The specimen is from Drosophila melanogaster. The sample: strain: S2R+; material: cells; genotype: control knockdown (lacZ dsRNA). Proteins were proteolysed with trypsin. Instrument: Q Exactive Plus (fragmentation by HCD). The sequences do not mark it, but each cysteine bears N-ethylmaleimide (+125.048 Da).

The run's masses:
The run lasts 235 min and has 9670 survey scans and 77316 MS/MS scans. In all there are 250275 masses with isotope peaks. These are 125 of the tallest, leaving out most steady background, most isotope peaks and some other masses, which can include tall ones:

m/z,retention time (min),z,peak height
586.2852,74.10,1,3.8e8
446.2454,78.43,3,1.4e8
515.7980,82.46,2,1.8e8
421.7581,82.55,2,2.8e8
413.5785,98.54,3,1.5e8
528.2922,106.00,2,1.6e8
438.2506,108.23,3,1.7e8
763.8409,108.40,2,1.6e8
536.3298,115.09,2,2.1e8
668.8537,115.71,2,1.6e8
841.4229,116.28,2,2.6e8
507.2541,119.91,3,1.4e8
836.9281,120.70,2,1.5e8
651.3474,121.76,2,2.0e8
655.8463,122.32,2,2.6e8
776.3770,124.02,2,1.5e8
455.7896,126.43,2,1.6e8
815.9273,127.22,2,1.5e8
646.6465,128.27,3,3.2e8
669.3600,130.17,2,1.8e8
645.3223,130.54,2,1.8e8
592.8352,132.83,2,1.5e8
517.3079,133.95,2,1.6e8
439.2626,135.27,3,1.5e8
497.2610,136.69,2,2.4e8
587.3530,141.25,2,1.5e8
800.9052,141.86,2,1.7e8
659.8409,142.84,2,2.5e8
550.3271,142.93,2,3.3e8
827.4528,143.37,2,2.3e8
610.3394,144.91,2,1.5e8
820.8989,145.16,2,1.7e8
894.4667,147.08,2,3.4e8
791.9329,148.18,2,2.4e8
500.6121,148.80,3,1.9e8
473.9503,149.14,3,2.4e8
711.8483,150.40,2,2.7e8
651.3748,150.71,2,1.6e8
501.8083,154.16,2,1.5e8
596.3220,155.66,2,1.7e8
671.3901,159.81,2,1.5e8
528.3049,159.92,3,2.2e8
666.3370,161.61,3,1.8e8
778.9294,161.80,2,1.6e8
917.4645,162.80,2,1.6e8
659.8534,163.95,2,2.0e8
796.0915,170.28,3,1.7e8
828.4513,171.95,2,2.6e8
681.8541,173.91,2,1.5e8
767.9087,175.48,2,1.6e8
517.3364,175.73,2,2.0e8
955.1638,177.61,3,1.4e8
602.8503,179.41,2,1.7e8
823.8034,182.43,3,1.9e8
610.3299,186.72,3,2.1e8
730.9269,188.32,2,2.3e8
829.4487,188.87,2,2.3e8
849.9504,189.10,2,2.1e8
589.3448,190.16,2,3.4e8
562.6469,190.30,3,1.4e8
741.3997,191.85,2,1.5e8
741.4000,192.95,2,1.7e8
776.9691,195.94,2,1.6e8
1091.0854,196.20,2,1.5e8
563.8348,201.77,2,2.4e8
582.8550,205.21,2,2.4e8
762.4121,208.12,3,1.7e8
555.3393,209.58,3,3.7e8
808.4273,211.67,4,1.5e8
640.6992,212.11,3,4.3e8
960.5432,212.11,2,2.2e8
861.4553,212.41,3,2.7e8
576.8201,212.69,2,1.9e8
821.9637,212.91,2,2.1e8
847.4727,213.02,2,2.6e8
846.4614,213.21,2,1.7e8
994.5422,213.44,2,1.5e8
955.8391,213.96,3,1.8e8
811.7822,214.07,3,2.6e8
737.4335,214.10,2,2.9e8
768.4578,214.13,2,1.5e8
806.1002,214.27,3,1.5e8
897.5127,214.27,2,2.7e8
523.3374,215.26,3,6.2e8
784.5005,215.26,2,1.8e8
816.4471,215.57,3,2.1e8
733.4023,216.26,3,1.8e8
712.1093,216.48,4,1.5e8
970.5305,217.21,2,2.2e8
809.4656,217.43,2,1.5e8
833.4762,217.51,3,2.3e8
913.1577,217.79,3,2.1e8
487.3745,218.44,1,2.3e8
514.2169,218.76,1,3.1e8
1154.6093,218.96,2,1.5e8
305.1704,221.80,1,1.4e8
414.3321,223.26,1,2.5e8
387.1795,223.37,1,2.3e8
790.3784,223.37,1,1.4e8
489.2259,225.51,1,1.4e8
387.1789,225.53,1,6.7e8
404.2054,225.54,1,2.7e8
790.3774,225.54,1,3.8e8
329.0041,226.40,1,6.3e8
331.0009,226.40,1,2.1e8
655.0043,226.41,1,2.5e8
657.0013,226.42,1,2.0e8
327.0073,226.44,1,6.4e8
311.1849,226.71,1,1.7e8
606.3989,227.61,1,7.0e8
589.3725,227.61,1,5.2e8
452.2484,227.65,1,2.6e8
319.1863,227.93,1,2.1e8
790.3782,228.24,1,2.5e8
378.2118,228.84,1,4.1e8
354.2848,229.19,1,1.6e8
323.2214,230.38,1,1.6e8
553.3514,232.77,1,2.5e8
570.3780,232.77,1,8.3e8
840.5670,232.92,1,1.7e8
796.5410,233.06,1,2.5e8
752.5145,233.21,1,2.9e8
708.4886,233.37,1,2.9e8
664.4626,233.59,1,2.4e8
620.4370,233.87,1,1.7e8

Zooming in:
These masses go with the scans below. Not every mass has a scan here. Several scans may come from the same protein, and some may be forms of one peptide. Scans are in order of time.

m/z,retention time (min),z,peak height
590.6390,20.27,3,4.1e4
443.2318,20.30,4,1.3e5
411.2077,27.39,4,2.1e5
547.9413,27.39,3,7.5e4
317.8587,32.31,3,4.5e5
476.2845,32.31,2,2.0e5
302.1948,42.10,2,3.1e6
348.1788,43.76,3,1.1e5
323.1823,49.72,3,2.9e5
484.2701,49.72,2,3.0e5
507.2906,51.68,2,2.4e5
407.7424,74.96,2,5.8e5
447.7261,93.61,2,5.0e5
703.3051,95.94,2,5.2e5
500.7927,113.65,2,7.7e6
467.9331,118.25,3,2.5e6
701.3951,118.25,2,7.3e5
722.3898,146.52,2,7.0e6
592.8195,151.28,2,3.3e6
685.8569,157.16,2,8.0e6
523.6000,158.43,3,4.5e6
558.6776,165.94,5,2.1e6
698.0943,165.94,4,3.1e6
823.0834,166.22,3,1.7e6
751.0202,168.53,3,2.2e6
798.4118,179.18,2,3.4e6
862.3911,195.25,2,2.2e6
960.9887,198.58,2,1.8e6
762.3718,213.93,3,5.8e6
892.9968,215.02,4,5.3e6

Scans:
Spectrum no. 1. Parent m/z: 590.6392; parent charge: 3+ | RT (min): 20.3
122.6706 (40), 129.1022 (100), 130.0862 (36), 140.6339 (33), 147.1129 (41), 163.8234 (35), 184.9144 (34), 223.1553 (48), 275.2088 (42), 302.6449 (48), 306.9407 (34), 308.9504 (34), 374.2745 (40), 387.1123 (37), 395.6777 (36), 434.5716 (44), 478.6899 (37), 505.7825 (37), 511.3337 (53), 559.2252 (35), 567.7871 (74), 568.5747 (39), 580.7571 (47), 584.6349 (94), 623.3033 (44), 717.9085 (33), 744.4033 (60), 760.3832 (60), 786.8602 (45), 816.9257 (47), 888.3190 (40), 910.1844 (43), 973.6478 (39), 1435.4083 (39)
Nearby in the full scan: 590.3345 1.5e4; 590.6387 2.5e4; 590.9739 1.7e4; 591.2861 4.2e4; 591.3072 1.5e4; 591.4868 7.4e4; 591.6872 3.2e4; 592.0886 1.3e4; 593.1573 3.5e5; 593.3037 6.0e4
Leading candidate: HLSEHADQNQVHVKK (confidence 0.99)
Fragment annotation: [(129.1022, "y1-18"), (130.0862, "y1-17"), (147.1129, "y1"), (223.1553, "a2"), (275.2088, "y2"), (302.6449, "b5^2"), (374.2745, "y3"), (395.6777, "b7^2"), (511.3337, "y4"), (580.7571, "b10^2"), (584.6349, "parent-18^3"), (760.3832, "y13^2"), (816.9257, "y14^2")]

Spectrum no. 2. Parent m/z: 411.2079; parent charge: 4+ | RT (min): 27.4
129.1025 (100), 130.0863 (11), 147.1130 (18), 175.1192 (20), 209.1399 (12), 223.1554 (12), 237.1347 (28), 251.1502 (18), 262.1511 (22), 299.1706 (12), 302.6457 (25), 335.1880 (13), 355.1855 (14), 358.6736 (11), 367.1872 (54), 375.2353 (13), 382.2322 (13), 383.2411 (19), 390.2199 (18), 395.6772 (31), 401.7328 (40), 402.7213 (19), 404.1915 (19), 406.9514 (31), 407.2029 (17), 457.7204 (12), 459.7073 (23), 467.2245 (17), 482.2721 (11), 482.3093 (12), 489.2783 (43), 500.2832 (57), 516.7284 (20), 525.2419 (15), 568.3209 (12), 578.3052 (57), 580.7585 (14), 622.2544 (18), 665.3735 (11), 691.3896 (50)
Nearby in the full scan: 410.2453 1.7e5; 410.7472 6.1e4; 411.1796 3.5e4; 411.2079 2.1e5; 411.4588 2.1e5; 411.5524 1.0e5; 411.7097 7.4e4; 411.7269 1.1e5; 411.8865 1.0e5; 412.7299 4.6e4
Relative to scan 1, this peptide measures about 128.09 Da lighter. Recurring here: scan 1's b5^2, b7^2, b10^2 and y1. Moved by the same mass: that scan's y4 to 383.2411 (y3 here).
Leading candidate: HLSEHADQNQVHVK (confidence 0.99)
Fragment annotation: [(129.1025, "y1-18"), (130.0863, "y1-17"), (147.1130, "y1"), (223.1554, "a2"), (251.1502, "b2"), (302.6457, "b5^2"), (383.2411, "y3"), (395.6772, "b7^2"), (406.9514, "parent-17^4"), (407.2029, "parent-17^4 13C"), (459.7073, "b8^2"), (467.2245, "b4"), (482.3093, "y4"), (516.7284, "b9^2"), (580.7585, "b10^2")]

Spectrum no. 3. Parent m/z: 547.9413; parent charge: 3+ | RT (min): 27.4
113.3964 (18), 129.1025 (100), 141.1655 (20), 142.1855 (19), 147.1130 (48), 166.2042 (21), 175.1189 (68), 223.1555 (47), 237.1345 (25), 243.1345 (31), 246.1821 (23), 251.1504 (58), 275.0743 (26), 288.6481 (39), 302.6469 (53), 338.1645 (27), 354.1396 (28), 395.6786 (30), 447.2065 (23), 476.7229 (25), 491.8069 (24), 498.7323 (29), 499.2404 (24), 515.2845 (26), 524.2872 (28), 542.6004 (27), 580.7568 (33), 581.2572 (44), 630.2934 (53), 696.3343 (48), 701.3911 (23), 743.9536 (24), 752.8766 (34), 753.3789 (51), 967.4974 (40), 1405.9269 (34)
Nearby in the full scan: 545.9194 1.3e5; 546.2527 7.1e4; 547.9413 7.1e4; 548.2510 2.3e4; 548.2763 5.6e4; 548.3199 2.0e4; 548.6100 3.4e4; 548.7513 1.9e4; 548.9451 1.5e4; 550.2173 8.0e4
The same neutral mass as scan 2, at another charge and at about the same time. Shared peaks include scan 2's b2, b5^2, b7^2, b10^2 and y1.
Leading candidate: HLSEHADQNQVHVK (confidence 0.99)
Fragment annotation: [(129.1025, "y1-18"), (147.1130, "y1"), (223.1555, "a2"), (246.1821, "y2"), (251.1504, "b2"), (302.6469, "b5^2"), (338.1645, "b6^2"), (354.1396, "SEH internal"), (395.6786, "b7^2"), (580.7568, "b10^2"), (581.2572, "b10^2 13C"), (630.2934, "b11^2"), (696.3343, "y12^2"), (752.8766, "y13^2"), (753.3789, "y13^2 13C"), (967.4974, "y8")]

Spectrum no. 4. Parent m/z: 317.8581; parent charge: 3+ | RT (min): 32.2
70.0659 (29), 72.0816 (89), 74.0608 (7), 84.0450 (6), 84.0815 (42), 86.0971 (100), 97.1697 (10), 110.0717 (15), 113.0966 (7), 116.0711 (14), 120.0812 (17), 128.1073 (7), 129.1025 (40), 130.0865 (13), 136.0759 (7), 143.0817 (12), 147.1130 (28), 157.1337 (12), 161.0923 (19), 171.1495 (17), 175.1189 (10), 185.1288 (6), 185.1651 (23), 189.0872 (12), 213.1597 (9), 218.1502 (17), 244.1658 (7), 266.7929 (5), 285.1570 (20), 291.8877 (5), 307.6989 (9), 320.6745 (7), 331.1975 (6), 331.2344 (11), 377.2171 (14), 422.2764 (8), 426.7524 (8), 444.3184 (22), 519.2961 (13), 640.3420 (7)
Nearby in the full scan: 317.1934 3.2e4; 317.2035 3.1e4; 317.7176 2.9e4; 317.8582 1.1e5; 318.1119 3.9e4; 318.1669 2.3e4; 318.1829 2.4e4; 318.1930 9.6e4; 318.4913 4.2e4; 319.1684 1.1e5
Leading candidate: VVLAHSTPK (confidence 0.99)
Fragment annotation: [(70.0659, "imm P"), (72.0816, "imm V"), (74.0608, "y1^2"), (84.0815, "imm K-17"), (86.0971, "imm L/I"), (110.0717, "imm H"), (129.1025, "y1-18"), (130.0865, "y1-17"), (147.1130, "y1"), (157.1337, "LA-28 internal"), (161.0923, "ST-28 internal"), (171.1495, "a2"), (185.1288, "LA internal"), (185.1651, "VL-28 internal"), (189.0872, "ST internal"), (213.1597, "VL internal"), (244.1658, "y2"), (285.1570, "y5^2"), (320.6745, "y6^2"), (377.2171, "y7^2"), (426.7524, "y8^2"), (640.3420, "y6")]

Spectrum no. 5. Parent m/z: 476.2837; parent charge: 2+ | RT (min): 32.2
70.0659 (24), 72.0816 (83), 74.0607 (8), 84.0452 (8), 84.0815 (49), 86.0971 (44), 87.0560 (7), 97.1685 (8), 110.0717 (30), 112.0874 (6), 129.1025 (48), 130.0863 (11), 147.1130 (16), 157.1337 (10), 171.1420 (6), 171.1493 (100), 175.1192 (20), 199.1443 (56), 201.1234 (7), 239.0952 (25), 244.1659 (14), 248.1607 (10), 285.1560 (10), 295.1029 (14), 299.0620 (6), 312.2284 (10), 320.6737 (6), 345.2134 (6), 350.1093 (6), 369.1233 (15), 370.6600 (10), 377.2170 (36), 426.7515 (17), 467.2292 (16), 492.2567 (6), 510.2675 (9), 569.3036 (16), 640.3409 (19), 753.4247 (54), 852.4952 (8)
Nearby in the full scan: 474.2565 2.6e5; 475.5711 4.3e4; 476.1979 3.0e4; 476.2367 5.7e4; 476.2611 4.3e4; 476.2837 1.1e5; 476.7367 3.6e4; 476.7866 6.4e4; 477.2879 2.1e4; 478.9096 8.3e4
The same neutral mass as scan 4, in a different charge state and at about the same time. The peaks in common include scan 4's y1, y2, y5^2, y6, y6^2, y7^2 and y8^2.
Leading candidate: VVLAHSTPK (confidence 0.99)
Fragment annotation: [(70.0659, "imm P"), (72.0816, "imm V"), (74.0607, "imm T"), (84.0815, "imm K-17"), (86.0971, "imm L/I"), (110.0717, "imm H"), (129.1025, "y1-18"), (130.0863, "y1-17"), (147.1130, "y1"), (171.1493, "a2"), (199.1443, "b2"), (244.1659, "y2"), (285.1560, "y5^2"), (312.2284, "b3"), (320.6737, "y6^2"), (345.2134, "y3"), (377.2170, "y7^2"), (426.7515, "y8^2"), (569.3036, "y5"), (640.3409, "y6"), (753.4247, "y7"), (852.4952, "y8")]

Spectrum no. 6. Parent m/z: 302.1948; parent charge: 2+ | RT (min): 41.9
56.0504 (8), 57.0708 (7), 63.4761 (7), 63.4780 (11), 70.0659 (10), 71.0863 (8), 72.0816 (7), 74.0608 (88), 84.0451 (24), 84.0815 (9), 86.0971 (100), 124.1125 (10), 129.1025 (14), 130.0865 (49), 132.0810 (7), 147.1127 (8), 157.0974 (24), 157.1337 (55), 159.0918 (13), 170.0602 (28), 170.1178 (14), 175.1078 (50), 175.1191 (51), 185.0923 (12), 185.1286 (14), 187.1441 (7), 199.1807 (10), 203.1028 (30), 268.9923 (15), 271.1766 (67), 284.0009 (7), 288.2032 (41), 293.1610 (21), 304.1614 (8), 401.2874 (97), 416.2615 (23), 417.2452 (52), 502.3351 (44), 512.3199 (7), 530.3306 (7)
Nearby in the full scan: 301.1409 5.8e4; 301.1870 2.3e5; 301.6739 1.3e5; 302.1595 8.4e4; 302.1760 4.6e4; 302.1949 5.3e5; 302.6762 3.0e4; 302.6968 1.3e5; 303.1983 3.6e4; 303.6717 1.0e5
Leading candidate: not identified

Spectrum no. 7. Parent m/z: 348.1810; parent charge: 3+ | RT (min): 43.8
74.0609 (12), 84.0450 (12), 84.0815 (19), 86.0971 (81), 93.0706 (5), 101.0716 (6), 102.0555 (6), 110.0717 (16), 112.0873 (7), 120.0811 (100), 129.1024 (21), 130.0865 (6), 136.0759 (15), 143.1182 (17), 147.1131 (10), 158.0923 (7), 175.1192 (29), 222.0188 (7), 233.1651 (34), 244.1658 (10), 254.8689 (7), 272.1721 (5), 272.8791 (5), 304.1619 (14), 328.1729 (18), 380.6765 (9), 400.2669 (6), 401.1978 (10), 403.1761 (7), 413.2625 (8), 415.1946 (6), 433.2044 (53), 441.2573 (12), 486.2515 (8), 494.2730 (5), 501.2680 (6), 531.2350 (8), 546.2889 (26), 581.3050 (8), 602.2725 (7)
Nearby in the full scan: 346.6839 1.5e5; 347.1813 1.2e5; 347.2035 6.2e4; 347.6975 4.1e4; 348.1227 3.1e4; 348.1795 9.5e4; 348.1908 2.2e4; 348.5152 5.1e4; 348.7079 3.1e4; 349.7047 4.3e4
Leading candidate: unassigned

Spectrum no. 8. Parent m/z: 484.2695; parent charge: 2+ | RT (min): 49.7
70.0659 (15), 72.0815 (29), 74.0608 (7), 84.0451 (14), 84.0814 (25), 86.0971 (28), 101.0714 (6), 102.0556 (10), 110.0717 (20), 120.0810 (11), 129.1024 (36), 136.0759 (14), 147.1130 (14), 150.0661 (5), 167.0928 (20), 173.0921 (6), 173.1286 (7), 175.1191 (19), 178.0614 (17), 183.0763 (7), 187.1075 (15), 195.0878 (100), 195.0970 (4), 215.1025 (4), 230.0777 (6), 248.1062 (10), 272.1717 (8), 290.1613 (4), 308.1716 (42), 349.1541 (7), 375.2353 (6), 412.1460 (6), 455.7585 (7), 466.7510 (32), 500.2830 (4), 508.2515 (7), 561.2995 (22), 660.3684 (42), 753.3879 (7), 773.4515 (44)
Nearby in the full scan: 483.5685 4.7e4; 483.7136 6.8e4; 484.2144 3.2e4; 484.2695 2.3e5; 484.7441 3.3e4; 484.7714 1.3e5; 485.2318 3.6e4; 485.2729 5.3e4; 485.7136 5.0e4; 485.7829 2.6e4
Leading candidate: GHLVGESLR (confidence 0.99)
Fragment annotation: [(72.0815, "imm V"), (84.0451, "imm E-18"), (86.0971, "imm L/I"), (102.0556, "imm E"), (110.0717, "imm H"), (167.0928, "a2"), (175.1191, "y1"), (195.0878, "b2"), (290.1613, "b3-18"), (308.1716, "b3"), (375.2353, "y3"), (455.7585, "y8^2"), (561.2995, "y5"), (660.3684, "y6"), (773.4515, "y7")]

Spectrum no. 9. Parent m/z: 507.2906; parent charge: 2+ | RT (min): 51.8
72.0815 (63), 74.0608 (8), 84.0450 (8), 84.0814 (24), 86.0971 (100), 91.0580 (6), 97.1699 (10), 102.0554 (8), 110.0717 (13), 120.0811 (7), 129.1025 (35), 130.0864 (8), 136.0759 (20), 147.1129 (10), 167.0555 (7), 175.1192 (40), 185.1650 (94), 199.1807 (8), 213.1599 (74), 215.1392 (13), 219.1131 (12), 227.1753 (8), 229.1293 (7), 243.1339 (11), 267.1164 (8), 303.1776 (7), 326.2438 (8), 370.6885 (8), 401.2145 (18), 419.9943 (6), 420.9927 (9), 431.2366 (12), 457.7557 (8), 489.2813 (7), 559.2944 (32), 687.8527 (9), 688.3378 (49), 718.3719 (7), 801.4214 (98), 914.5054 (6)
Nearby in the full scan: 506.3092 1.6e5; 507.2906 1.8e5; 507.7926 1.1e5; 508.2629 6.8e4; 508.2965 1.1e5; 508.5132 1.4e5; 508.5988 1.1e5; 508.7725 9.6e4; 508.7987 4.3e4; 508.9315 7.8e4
Leading candidate: VLLEQQQR (confidence 0.99)
Fragment annotation: [(72.0815, "imm V"), (84.0450, "imm E-18"), (86.0971, "imm L/I"), (102.0554, "imm E"), (175.1192, "y1"), (185.1650, "a2"), (199.1807, "LL-28 internal"), (213.1599, "b2"), (215.1392, "LE-28 internal"), (227.1753, "LL internal"), (243.1339, "LE internal"), (303.1776, "y2"), (326.2438, "b3"), (401.2145, "y6^2"), (431.2366, "y3"), (457.7557, "y7^2"), (559.2944, "y4"), (688.3378, "y5"), (801.4214, "y6"), (914.5054, "y7")]

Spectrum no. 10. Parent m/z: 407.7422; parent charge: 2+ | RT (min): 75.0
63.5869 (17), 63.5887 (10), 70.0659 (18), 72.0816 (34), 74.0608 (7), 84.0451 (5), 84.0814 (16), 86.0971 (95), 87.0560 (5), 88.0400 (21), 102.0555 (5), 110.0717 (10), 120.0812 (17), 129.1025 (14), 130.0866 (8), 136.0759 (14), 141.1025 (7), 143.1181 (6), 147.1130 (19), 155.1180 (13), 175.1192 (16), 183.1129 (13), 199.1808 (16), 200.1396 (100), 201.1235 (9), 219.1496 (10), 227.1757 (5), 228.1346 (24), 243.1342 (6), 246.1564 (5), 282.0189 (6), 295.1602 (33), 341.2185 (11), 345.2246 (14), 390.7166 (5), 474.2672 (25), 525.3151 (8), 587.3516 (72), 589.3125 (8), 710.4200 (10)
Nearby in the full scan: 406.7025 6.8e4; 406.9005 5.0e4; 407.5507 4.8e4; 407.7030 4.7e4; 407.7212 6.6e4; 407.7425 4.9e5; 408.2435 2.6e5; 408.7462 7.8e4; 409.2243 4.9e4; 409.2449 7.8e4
Leading candidate: NIIEVAR (confidence 0.85); else another sequence or form (confidence 0.15)
Fragment annotation: [(72.0816, "imm V"), (84.0451, "imm E-18"), (86.0971, "imm L/I"), (87.0560, "a1"), (102.0555, "imm E"), (175.1192, "y1"), (199.1808, "II-28 internal"), (200.1396, "a2"), (227.1757, "II internal"), (228.1346, "b2"), (243.1342, "IE internal"), (246.1564, "y2"), (341.2185, "b3"), (345.2246, "y3"), (474.2672, "y4"), (587.3516, "y5")]

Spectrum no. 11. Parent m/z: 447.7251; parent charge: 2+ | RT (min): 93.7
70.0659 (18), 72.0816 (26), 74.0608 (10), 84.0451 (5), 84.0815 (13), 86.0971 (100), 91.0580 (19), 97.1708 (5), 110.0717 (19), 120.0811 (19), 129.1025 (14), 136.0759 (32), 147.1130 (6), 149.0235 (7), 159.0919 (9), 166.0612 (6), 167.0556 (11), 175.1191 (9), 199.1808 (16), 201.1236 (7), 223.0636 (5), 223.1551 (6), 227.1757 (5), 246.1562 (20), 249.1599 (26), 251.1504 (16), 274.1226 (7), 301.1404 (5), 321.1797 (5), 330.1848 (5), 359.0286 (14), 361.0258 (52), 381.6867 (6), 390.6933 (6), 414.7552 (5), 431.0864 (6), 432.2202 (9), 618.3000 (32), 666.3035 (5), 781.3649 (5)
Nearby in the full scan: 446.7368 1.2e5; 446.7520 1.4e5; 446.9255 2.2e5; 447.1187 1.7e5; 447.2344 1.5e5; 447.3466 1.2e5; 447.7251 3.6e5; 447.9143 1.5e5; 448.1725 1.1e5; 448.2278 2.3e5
Leading candidate: LYWADAR (confidence 0.98)
Fragment annotation: [(86.0971, "imm L/I"), (136.0759, "imm Y"), (159.0919, "imm W"), (175.1191, "y1"), (246.1562, "y2"), (249.1599, "a2"), (301.1404, "y5-17^2"), (432.2202, "y4"), (618.3000, "y5"), (781.3649, "y6")]

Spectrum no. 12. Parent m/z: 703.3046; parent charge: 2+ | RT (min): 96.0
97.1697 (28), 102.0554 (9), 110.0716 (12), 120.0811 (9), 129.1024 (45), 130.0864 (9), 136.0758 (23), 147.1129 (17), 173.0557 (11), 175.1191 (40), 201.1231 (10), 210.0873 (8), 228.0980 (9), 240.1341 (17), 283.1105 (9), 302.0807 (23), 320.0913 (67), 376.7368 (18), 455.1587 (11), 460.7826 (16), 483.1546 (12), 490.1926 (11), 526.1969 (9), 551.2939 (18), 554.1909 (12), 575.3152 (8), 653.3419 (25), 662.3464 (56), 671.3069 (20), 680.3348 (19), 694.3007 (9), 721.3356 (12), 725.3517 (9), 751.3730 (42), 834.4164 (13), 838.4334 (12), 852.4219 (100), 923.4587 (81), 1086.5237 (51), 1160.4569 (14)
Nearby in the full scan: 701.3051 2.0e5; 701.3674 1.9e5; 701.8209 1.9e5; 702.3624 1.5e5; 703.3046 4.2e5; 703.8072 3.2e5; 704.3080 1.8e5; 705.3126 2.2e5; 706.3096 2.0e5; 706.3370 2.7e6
Leading candidate: none found

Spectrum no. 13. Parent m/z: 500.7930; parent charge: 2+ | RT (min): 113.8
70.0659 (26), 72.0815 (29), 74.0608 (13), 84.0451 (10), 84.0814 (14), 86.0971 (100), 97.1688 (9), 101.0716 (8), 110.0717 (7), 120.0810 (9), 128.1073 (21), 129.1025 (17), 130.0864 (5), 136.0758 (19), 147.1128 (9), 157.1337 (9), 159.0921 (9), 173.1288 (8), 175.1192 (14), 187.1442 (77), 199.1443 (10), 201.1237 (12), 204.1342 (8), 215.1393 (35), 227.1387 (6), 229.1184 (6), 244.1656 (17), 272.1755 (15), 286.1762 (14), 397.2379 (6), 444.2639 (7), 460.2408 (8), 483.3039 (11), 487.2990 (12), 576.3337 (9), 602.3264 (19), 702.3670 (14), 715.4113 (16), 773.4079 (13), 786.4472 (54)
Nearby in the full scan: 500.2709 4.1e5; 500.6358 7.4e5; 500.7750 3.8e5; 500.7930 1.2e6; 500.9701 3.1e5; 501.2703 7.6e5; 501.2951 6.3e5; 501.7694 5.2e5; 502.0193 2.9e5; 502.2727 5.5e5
Leading candidate: TLAIDVNVR (confidence 0.99)
Fragment annotation: [(72.0815, "imm V"), (74.0608, "a1"), (86.0971, "imm L/I"), (175.1192, "y1"), (187.1442, "a2"), (201.1237, "ID-28 internal"), (215.1393, "b2"), (229.1184, "ID internal"), (286.1762, "b3"), (487.2990, "y4"), (602.3264, "y5"), (715.4113, "y6"), (786.4472, "y7")]

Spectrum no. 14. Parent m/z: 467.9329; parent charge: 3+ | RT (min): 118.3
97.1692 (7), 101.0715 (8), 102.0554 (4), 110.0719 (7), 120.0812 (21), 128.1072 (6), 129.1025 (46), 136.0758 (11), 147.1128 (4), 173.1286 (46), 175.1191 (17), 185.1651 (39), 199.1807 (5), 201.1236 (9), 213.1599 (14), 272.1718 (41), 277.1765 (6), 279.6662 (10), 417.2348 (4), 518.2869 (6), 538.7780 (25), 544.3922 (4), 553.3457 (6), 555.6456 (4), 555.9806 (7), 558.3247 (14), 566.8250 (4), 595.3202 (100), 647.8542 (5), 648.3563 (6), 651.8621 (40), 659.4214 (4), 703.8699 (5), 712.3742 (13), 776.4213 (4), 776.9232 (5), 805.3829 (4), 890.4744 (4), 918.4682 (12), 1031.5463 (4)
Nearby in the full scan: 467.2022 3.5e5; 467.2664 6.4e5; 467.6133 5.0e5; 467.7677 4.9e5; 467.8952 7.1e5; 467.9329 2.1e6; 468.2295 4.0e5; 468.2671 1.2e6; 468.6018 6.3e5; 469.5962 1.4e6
Leading candidate: VLINEYLREPR (confidence 0.99)
Fragment annotation: [(102.0554, "imm E"), (136.0758, "imm Y"), (175.1191, "y1"), (185.1651, "a2"), (213.1599, "b2"), (272.1718, "y2"), (417.2348, "y6^2"), (538.7780, "y8^2"), (595.3202, "y9^2"), (651.8621, "y10^2")]

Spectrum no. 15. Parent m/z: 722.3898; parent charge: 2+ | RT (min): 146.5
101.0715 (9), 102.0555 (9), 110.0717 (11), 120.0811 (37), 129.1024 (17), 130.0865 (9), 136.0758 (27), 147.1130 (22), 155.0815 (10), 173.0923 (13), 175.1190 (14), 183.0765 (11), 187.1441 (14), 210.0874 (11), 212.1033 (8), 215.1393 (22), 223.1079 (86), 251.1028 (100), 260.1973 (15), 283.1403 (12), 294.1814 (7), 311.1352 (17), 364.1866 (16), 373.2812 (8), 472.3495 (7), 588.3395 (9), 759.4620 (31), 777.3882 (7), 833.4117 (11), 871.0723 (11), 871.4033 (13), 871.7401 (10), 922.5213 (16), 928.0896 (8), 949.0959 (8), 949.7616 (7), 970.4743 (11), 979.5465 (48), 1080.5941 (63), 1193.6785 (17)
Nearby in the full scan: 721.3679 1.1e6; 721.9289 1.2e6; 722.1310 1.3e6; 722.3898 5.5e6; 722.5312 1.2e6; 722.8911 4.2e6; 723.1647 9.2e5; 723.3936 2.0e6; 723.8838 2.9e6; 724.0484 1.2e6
Leading candidate: SYLTGYGTEVIIK (confidence 0.99)
Fragment annotation: [(102.0555, "imm E"), (129.1024, "y1-18"), (130.0865, "y1-17"), (136.0758, "imm Y"), (147.1130, "y1"), (187.1441, "LT-28 internal"), (215.1393, "LT internal"), (223.1079, "a2"), (251.1028, "b2"), (260.1973, "y2"), (364.1866, "b3"), (373.2812, "y3"), (472.3495, "y4"), (588.3395, "y11-18^2"), (759.4620, "y7"), (922.5213, "y8"), (979.5465, "y9"), (1080.5941, "y10"), (1193.6785, "y11")]

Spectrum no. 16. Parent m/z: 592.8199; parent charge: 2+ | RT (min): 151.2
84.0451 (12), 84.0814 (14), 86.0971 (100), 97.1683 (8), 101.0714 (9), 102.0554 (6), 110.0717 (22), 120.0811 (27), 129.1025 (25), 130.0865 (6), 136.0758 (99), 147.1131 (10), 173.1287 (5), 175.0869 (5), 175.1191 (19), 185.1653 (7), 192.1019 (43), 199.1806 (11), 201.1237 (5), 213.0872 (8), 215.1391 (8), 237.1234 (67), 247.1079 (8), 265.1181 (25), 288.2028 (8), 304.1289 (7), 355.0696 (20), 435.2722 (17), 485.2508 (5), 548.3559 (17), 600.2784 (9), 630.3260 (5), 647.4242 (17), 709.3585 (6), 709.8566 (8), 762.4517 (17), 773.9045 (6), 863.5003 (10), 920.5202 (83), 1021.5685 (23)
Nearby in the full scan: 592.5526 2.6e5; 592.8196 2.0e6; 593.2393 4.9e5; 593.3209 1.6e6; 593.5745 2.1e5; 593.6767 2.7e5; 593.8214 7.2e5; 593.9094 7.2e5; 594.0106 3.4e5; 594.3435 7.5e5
Leading candidate: YTGTDVLFLR (confidence 0.99)
Fragment annotation: [(86.0971, "imm L/I"), (120.0811, "imm F"), (136.0758, "imm Y"), (175.1191, "y1"), (237.1234, "a2"), (247.1079, "b2-18"), (265.1181, "b2"), (288.2028, "y2"), (304.1289, "b3-18"), (435.2722, "y3"), (548.3559, "y4"), (647.4242, "y5"), (762.4517, "y6"), (863.5003, "y7"), (920.5202, "y8"), (1021.5685, "y9")]

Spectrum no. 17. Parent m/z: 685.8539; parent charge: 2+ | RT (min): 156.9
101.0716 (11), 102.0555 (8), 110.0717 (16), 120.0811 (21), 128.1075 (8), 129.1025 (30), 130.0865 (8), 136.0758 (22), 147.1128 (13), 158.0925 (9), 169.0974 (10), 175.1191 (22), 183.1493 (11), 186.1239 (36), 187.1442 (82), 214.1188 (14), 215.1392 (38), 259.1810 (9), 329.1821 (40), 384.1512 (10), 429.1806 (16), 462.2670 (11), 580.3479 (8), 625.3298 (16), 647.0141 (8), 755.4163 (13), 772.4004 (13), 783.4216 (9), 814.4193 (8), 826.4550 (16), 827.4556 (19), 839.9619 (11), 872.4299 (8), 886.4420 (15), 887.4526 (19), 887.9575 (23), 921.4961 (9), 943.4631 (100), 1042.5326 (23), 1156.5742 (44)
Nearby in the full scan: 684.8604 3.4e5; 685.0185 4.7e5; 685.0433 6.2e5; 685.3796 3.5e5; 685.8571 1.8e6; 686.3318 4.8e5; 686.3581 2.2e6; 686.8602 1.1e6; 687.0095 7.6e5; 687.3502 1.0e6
Leading candidate: TLNVGNFYSSLR (confidence 0.99)
Fragment annotation: [(120.0811, "imm F"), (136.0758, "imm Y"), (158.0925, "y1-17"), (175.1191, "y1"), (186.1239, "NV-28 internal"), (187.1442, "a2"), (214.1188, "NV internal"), (215.1392, "b2"), (329.1821, "b3"), (462.2670, "y4"), (625.3298, "y5"), (772.4004, "y6"), (886.4420, "y7"), (943.4631, "y8"), (1042.5326, "y9"), (1156.5742, "y10")]

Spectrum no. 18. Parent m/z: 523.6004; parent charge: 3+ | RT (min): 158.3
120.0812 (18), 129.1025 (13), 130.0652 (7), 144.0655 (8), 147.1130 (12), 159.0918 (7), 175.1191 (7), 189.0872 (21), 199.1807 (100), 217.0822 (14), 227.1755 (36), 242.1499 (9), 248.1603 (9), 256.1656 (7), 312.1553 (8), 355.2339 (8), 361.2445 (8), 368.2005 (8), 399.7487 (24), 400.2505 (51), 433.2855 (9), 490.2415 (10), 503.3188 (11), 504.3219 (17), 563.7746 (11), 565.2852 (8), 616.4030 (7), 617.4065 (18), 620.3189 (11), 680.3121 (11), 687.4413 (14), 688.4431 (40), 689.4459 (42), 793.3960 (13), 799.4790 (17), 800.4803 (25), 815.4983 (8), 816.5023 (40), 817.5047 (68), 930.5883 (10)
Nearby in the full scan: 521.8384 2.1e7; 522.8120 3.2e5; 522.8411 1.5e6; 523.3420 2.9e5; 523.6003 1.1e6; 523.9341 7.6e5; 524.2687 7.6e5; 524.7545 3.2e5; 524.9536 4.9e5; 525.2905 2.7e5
Leading candidate: DTLLFWIDSHHGK (confidence 0.99)
Fragment annotation: [(120.0812, "imm F"), (129.1025, "y1-18"), (147.1130, "y1"), (159.0918, "imm W"), (189.0872, "a2"), (217.0822, "b2"), (312.1553, "b3-18"), (490.2415, "y8^2"), (563.7746, "y9^2"), (565.2852, "y5"), (620.3189, "y10^2"), (680.3121, "y6"), (793.3960, "y7")]

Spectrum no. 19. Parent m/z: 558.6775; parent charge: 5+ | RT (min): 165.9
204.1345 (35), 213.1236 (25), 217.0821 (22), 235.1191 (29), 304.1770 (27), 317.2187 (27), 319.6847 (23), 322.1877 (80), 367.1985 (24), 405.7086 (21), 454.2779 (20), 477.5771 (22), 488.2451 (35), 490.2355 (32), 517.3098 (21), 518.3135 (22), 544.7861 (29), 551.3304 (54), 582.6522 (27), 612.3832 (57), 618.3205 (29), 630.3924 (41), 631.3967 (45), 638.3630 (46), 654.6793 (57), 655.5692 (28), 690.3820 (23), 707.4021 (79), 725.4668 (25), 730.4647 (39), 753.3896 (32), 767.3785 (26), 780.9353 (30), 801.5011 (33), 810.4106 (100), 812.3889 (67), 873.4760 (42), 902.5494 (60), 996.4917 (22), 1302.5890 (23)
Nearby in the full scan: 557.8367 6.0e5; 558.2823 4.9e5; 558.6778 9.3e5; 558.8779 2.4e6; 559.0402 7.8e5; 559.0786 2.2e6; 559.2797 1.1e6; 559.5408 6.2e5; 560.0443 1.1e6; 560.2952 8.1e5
Leading candidate: GIALHPYQQHIFWSDWGDSPHIGK (confidence 0.90)
Fragment annotation: [(204.1345, "y2"), (317.2187, "y3"), (319.6847, "y6^2"), (322.1877, "ALH internal"), (405.7086, "y8^2"), (454.2779, "y4"), (490.2355, "y9-17^2"), (551.3304, "y5"), (638.3630, "y6"), (753.3896, "y7"), (810.4106, "y8"), (812.3889, "y20^3"), (996.4917, "y9")]

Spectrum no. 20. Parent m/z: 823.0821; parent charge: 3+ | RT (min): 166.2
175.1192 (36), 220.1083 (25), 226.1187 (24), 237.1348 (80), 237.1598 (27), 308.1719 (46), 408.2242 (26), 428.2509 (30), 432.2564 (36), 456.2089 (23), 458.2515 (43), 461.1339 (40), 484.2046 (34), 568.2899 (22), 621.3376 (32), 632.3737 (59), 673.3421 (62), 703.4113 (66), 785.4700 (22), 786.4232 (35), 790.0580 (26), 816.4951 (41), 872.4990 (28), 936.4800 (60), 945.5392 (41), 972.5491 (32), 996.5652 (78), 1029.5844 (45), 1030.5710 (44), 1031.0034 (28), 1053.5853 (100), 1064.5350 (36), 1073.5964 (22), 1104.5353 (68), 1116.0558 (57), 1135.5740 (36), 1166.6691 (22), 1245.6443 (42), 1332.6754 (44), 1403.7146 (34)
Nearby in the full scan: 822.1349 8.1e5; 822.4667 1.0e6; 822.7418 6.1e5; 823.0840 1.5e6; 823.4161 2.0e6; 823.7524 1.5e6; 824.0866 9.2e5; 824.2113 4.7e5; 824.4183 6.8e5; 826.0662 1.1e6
Leading candidate: VHAVAFDWINDHLYWTSHKK (confidence 0.60); else another sequence or form (confidence 0.40)
Fragment annotation: [(237.1348, "b2"), (308.1719, "b3"), (568.2899, "b10-18^2"), (786.4232, "y6"), (790.0580, "y19^3"), (1031.0034, "y16^2"), (1116.0558, "y18^2"), (1135.5740, "b10-18")]

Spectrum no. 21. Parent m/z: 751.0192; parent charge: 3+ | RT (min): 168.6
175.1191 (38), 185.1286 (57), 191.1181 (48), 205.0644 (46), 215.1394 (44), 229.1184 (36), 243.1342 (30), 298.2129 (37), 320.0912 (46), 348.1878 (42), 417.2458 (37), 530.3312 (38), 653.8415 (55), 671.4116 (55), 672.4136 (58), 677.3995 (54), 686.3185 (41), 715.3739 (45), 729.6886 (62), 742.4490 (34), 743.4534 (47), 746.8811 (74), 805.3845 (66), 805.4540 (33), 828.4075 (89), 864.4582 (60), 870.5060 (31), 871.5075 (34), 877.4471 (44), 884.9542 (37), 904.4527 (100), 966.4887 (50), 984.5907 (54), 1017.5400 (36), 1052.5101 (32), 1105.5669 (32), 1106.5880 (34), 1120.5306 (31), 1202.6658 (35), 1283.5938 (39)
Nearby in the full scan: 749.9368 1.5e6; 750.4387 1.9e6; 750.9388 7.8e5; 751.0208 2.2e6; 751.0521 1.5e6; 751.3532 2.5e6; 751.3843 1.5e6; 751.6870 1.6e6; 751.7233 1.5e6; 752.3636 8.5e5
Leading candidate: M[Oxidation]GDYLYWAENKYNEGIIR (confidence 0.99)
Fragment annotation: [(175.1191, "y1"), (205.0644, "b2"), (320.0912, "b3"), (653.8415, "y11^2"), (729.6886, "parent-64^3"), (746.8811, "y12^2"), (828.4075, "y13^2"), (864.4582, "y7"), (884.9542, "y14^2"), (966.4887, "y15^2"), (1052.5101, "y17^2"), (1106.5880, "y9")]

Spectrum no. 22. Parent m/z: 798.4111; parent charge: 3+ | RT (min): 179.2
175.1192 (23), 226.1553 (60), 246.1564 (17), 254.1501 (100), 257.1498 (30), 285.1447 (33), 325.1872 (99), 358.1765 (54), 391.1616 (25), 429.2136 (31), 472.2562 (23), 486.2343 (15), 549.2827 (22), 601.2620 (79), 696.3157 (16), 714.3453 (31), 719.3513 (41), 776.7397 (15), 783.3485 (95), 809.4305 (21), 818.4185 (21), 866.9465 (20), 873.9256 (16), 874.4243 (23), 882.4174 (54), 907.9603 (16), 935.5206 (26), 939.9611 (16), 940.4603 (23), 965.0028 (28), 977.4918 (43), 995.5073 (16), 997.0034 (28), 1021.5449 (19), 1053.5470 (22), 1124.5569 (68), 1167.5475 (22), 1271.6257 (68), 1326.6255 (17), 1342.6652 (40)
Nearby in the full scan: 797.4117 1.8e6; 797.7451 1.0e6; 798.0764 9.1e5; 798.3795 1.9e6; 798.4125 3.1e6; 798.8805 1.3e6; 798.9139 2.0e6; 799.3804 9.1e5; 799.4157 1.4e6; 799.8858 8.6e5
Leading candidate: none found

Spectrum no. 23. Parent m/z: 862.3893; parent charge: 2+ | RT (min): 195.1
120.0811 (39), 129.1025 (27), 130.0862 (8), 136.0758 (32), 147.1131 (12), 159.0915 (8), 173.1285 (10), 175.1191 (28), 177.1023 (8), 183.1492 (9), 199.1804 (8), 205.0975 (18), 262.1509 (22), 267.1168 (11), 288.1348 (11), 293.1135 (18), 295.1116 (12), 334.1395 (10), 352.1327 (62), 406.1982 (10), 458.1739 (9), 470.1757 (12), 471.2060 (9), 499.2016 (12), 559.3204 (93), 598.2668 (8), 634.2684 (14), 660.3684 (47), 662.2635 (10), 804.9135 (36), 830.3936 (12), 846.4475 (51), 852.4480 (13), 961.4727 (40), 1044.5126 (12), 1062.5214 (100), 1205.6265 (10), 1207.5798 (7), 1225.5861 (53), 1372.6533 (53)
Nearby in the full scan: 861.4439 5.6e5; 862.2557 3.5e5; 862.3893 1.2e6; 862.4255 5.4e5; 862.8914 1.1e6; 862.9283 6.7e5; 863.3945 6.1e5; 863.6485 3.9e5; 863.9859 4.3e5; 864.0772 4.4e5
Leading candidate: GFM[Oxidation]FYTDWTPSLSR (confidence 0.99)
Fragment annotation: [(120.0811, "imm F"), (136.0758, "imm Y"), (159.0915, "imm W"), (175.1191, "y1"), (177.1023, "a2"), (205.0975, "b2"), (262.1509, "y2"), (267.1168, "FM[Oxidation]-28 internal"), (288.1348, "b3-64"), (295.1116, "FM[Oxidation] internal"), (352.1327, "b3"), (458.1739, "M[Oxidation]FY internal"), (471.2060, "a4"), (499.2016, "b4"), (559.3204, "y5"), (598.2668, "b5-64"), (634.2684, "a5"), (660.3684, "y6"), (662.2635, "b5"), (830.3936, "parent-64^2"), (846.4475, "y7"), (961.4727, "y8"), (1044.5126, "y9-18"), (1062.5214, "y9"), (1207.5798, "y10-18"), (1225.5861, "y10"), (1372.6533, "y11")]

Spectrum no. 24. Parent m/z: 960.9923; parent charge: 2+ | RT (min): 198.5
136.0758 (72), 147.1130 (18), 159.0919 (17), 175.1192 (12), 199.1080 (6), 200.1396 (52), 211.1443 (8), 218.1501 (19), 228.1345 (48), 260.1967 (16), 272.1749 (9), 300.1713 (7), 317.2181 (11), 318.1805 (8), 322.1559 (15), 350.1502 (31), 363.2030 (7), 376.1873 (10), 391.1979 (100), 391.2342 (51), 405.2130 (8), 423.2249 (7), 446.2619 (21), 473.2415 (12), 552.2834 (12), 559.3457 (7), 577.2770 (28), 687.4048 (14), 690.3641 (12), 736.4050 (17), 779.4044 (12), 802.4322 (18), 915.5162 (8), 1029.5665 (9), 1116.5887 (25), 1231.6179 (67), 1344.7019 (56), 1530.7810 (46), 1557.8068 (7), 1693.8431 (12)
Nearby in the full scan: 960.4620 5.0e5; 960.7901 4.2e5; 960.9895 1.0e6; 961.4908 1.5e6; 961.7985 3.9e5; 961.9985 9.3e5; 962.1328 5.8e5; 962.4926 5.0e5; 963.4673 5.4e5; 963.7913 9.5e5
Leading candidate: NLYWIDSNLDQIEVAK (confidence 0.99)
Fragment annotation: [(136.0758, "imm Y"), (147.1130, "y1"), (159.0919, "imm W"), (200.1396, "a2"), (218.1501, "y2"), (228.1345, "b2"), (272.1749, "WI-28 internal"), (300.1713, "WI internal"), (317.2181, "y3"), (322.1559, "YW-28 internal"), (350.1502, "YW internal"), (363.2030, "a3"), (391.1979, "b3"), (446.2619, "y4"), (559.3457, "y5"), (577.2770, "b4"), (687.4048, "y6"), (690.3641, "b5"), (802.4322, "y7"), (915.5162, "y8"), (1029.5665, "y9"), (1116.5887, "y10"), (1231.6179, "y11"), (1344.7019, "y12"), (1530.7810, "y13"), (1693.8431, "y14")]

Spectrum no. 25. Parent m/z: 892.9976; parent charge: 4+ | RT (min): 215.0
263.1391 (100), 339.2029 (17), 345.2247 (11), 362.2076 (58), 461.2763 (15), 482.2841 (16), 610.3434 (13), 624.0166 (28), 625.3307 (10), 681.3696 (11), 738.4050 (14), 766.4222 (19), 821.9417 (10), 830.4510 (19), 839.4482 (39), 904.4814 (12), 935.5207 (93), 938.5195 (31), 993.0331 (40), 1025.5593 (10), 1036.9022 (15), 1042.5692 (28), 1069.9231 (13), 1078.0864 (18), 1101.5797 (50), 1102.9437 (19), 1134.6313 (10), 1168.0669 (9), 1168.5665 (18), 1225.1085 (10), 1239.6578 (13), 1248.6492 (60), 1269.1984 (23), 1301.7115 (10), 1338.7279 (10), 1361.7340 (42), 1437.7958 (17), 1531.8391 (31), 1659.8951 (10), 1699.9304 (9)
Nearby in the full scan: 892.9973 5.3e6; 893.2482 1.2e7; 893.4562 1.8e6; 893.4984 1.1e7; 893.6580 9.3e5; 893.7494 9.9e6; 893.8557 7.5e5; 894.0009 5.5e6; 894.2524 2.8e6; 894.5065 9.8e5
Leading candidate: YVVVSNLEKPTALAVDPLQGLLFYVTQQHIGR (confidence 0.99)
Fragment annotation: [(263.1391, "b2"), (339.2029, "PLQ internal"), (345.2247, "y3"), (362.2076, "b3"), (461.2763, "b4"), (482.2841, "y4"), (610.3434, "y5"), (624.0166, "y16^3"), (681.3696, "y11^2"), (738.4050, "y6"), (766.4222, "y13^2"), (821.9417, "y14-17^2"), (830.4510, "y14^2"), (839.4482, "y7"), (904.4814, "b8"), (935.5207, "y16^2"), (938.5195, "y8"), (993.0331, "y17^2"), (1036.9022, "y28^3"), (1042.5692, "y18^2"), (1069.9231, "y29^3"), (1078.0864, "y19^2"), (1101.5797, "y9"), (1102.9437, "y30^3"), (1134.6313, "y20^2"), (1248.6492, "y10"), (1269.1984, "y23^2"), (1301.7115, "b12"), (1361.7340, "y11"), (1531.8391, "y13"), (1659.8951, "y14"), (1699.9304, "b16")]

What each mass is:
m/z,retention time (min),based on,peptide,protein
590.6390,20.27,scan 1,HLSEHADQNQVHVKK,LRP1
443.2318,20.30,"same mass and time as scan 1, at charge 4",HLSEHADQNQVHVKK,LRP1
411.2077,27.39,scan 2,HLSEHADQNQVHVK,LRP1
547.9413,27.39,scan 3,HLSEHADQNQVHVK,LRP1
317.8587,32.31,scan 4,VVLAHSTPK,LRP1
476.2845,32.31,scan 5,VVLAHSTPK,LRP1
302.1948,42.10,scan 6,not assigned,-
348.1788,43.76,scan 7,not assigned,-
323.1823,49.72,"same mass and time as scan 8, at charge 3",GHLVGESLR,LRP1
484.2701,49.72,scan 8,GHLVGESLR,LRP1
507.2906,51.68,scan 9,VLLEQQQR,LRP1
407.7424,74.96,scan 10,NIIEVAR,LRP1
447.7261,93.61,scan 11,LYWADAR,LRP1
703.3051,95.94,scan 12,not assigned,-
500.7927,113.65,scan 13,TLAIDVNVR,LRP1
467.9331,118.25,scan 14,VLINEYLREPR,LRP1
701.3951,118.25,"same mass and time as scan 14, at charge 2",VLINEYLREPR,LRP1
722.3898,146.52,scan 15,SYLTGYGTEVIIK,LRP1
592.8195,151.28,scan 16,YTGTDVLFLR,LRP1
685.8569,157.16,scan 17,TLNVGNFYSSLR,LRP1
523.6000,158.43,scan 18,DTLLFWIDSHHGK,LRP1
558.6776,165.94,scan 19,GIALHPYQQHIFWSDWGDSPHIGK,LRP1
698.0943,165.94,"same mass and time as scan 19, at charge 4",GIALHPYQQHIFWSDWGDSPHIGK,LRP1
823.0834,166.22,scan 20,VHAVAFDWINDHLYWTSHKK (uncertain),"LRP1, if the peptide is right"
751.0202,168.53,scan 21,M[Oxidation]GDYLYWAENKYNEGIIR,LRP1
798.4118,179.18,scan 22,not assigned,-
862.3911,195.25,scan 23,GFM[Oxidation]FYTDWTPSLSR,LRP1
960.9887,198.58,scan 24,NLYWIDSNLDQIEVAK,LRP1
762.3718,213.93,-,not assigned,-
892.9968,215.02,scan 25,YVVVSNLEKPTALAVDPLQGLLFYVTQQHIGR,LRP1

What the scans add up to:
- Scans 1, 2, 3, 4, 5, 8, 9, 10, 11, 13, 14, 15, 16, 17, 18, 19, 21, 23, 24 and 25: 18 peptides of LDL receptor protein 1, isoform F (LRP1, A0A0B4KFD1). These scans cover residues 449-462, 676-684, 1382-1393, 1423-1431, 1455-1470, 2100-2106, 2113-2144, 2214-2231, 2379-2386, 2416-2430, 2467-2479, 2497-2503, 2518-2526, 2554-2563, 3256-3290 and 3986-3998 of its 4752 residues. Scan 20 may belong here too.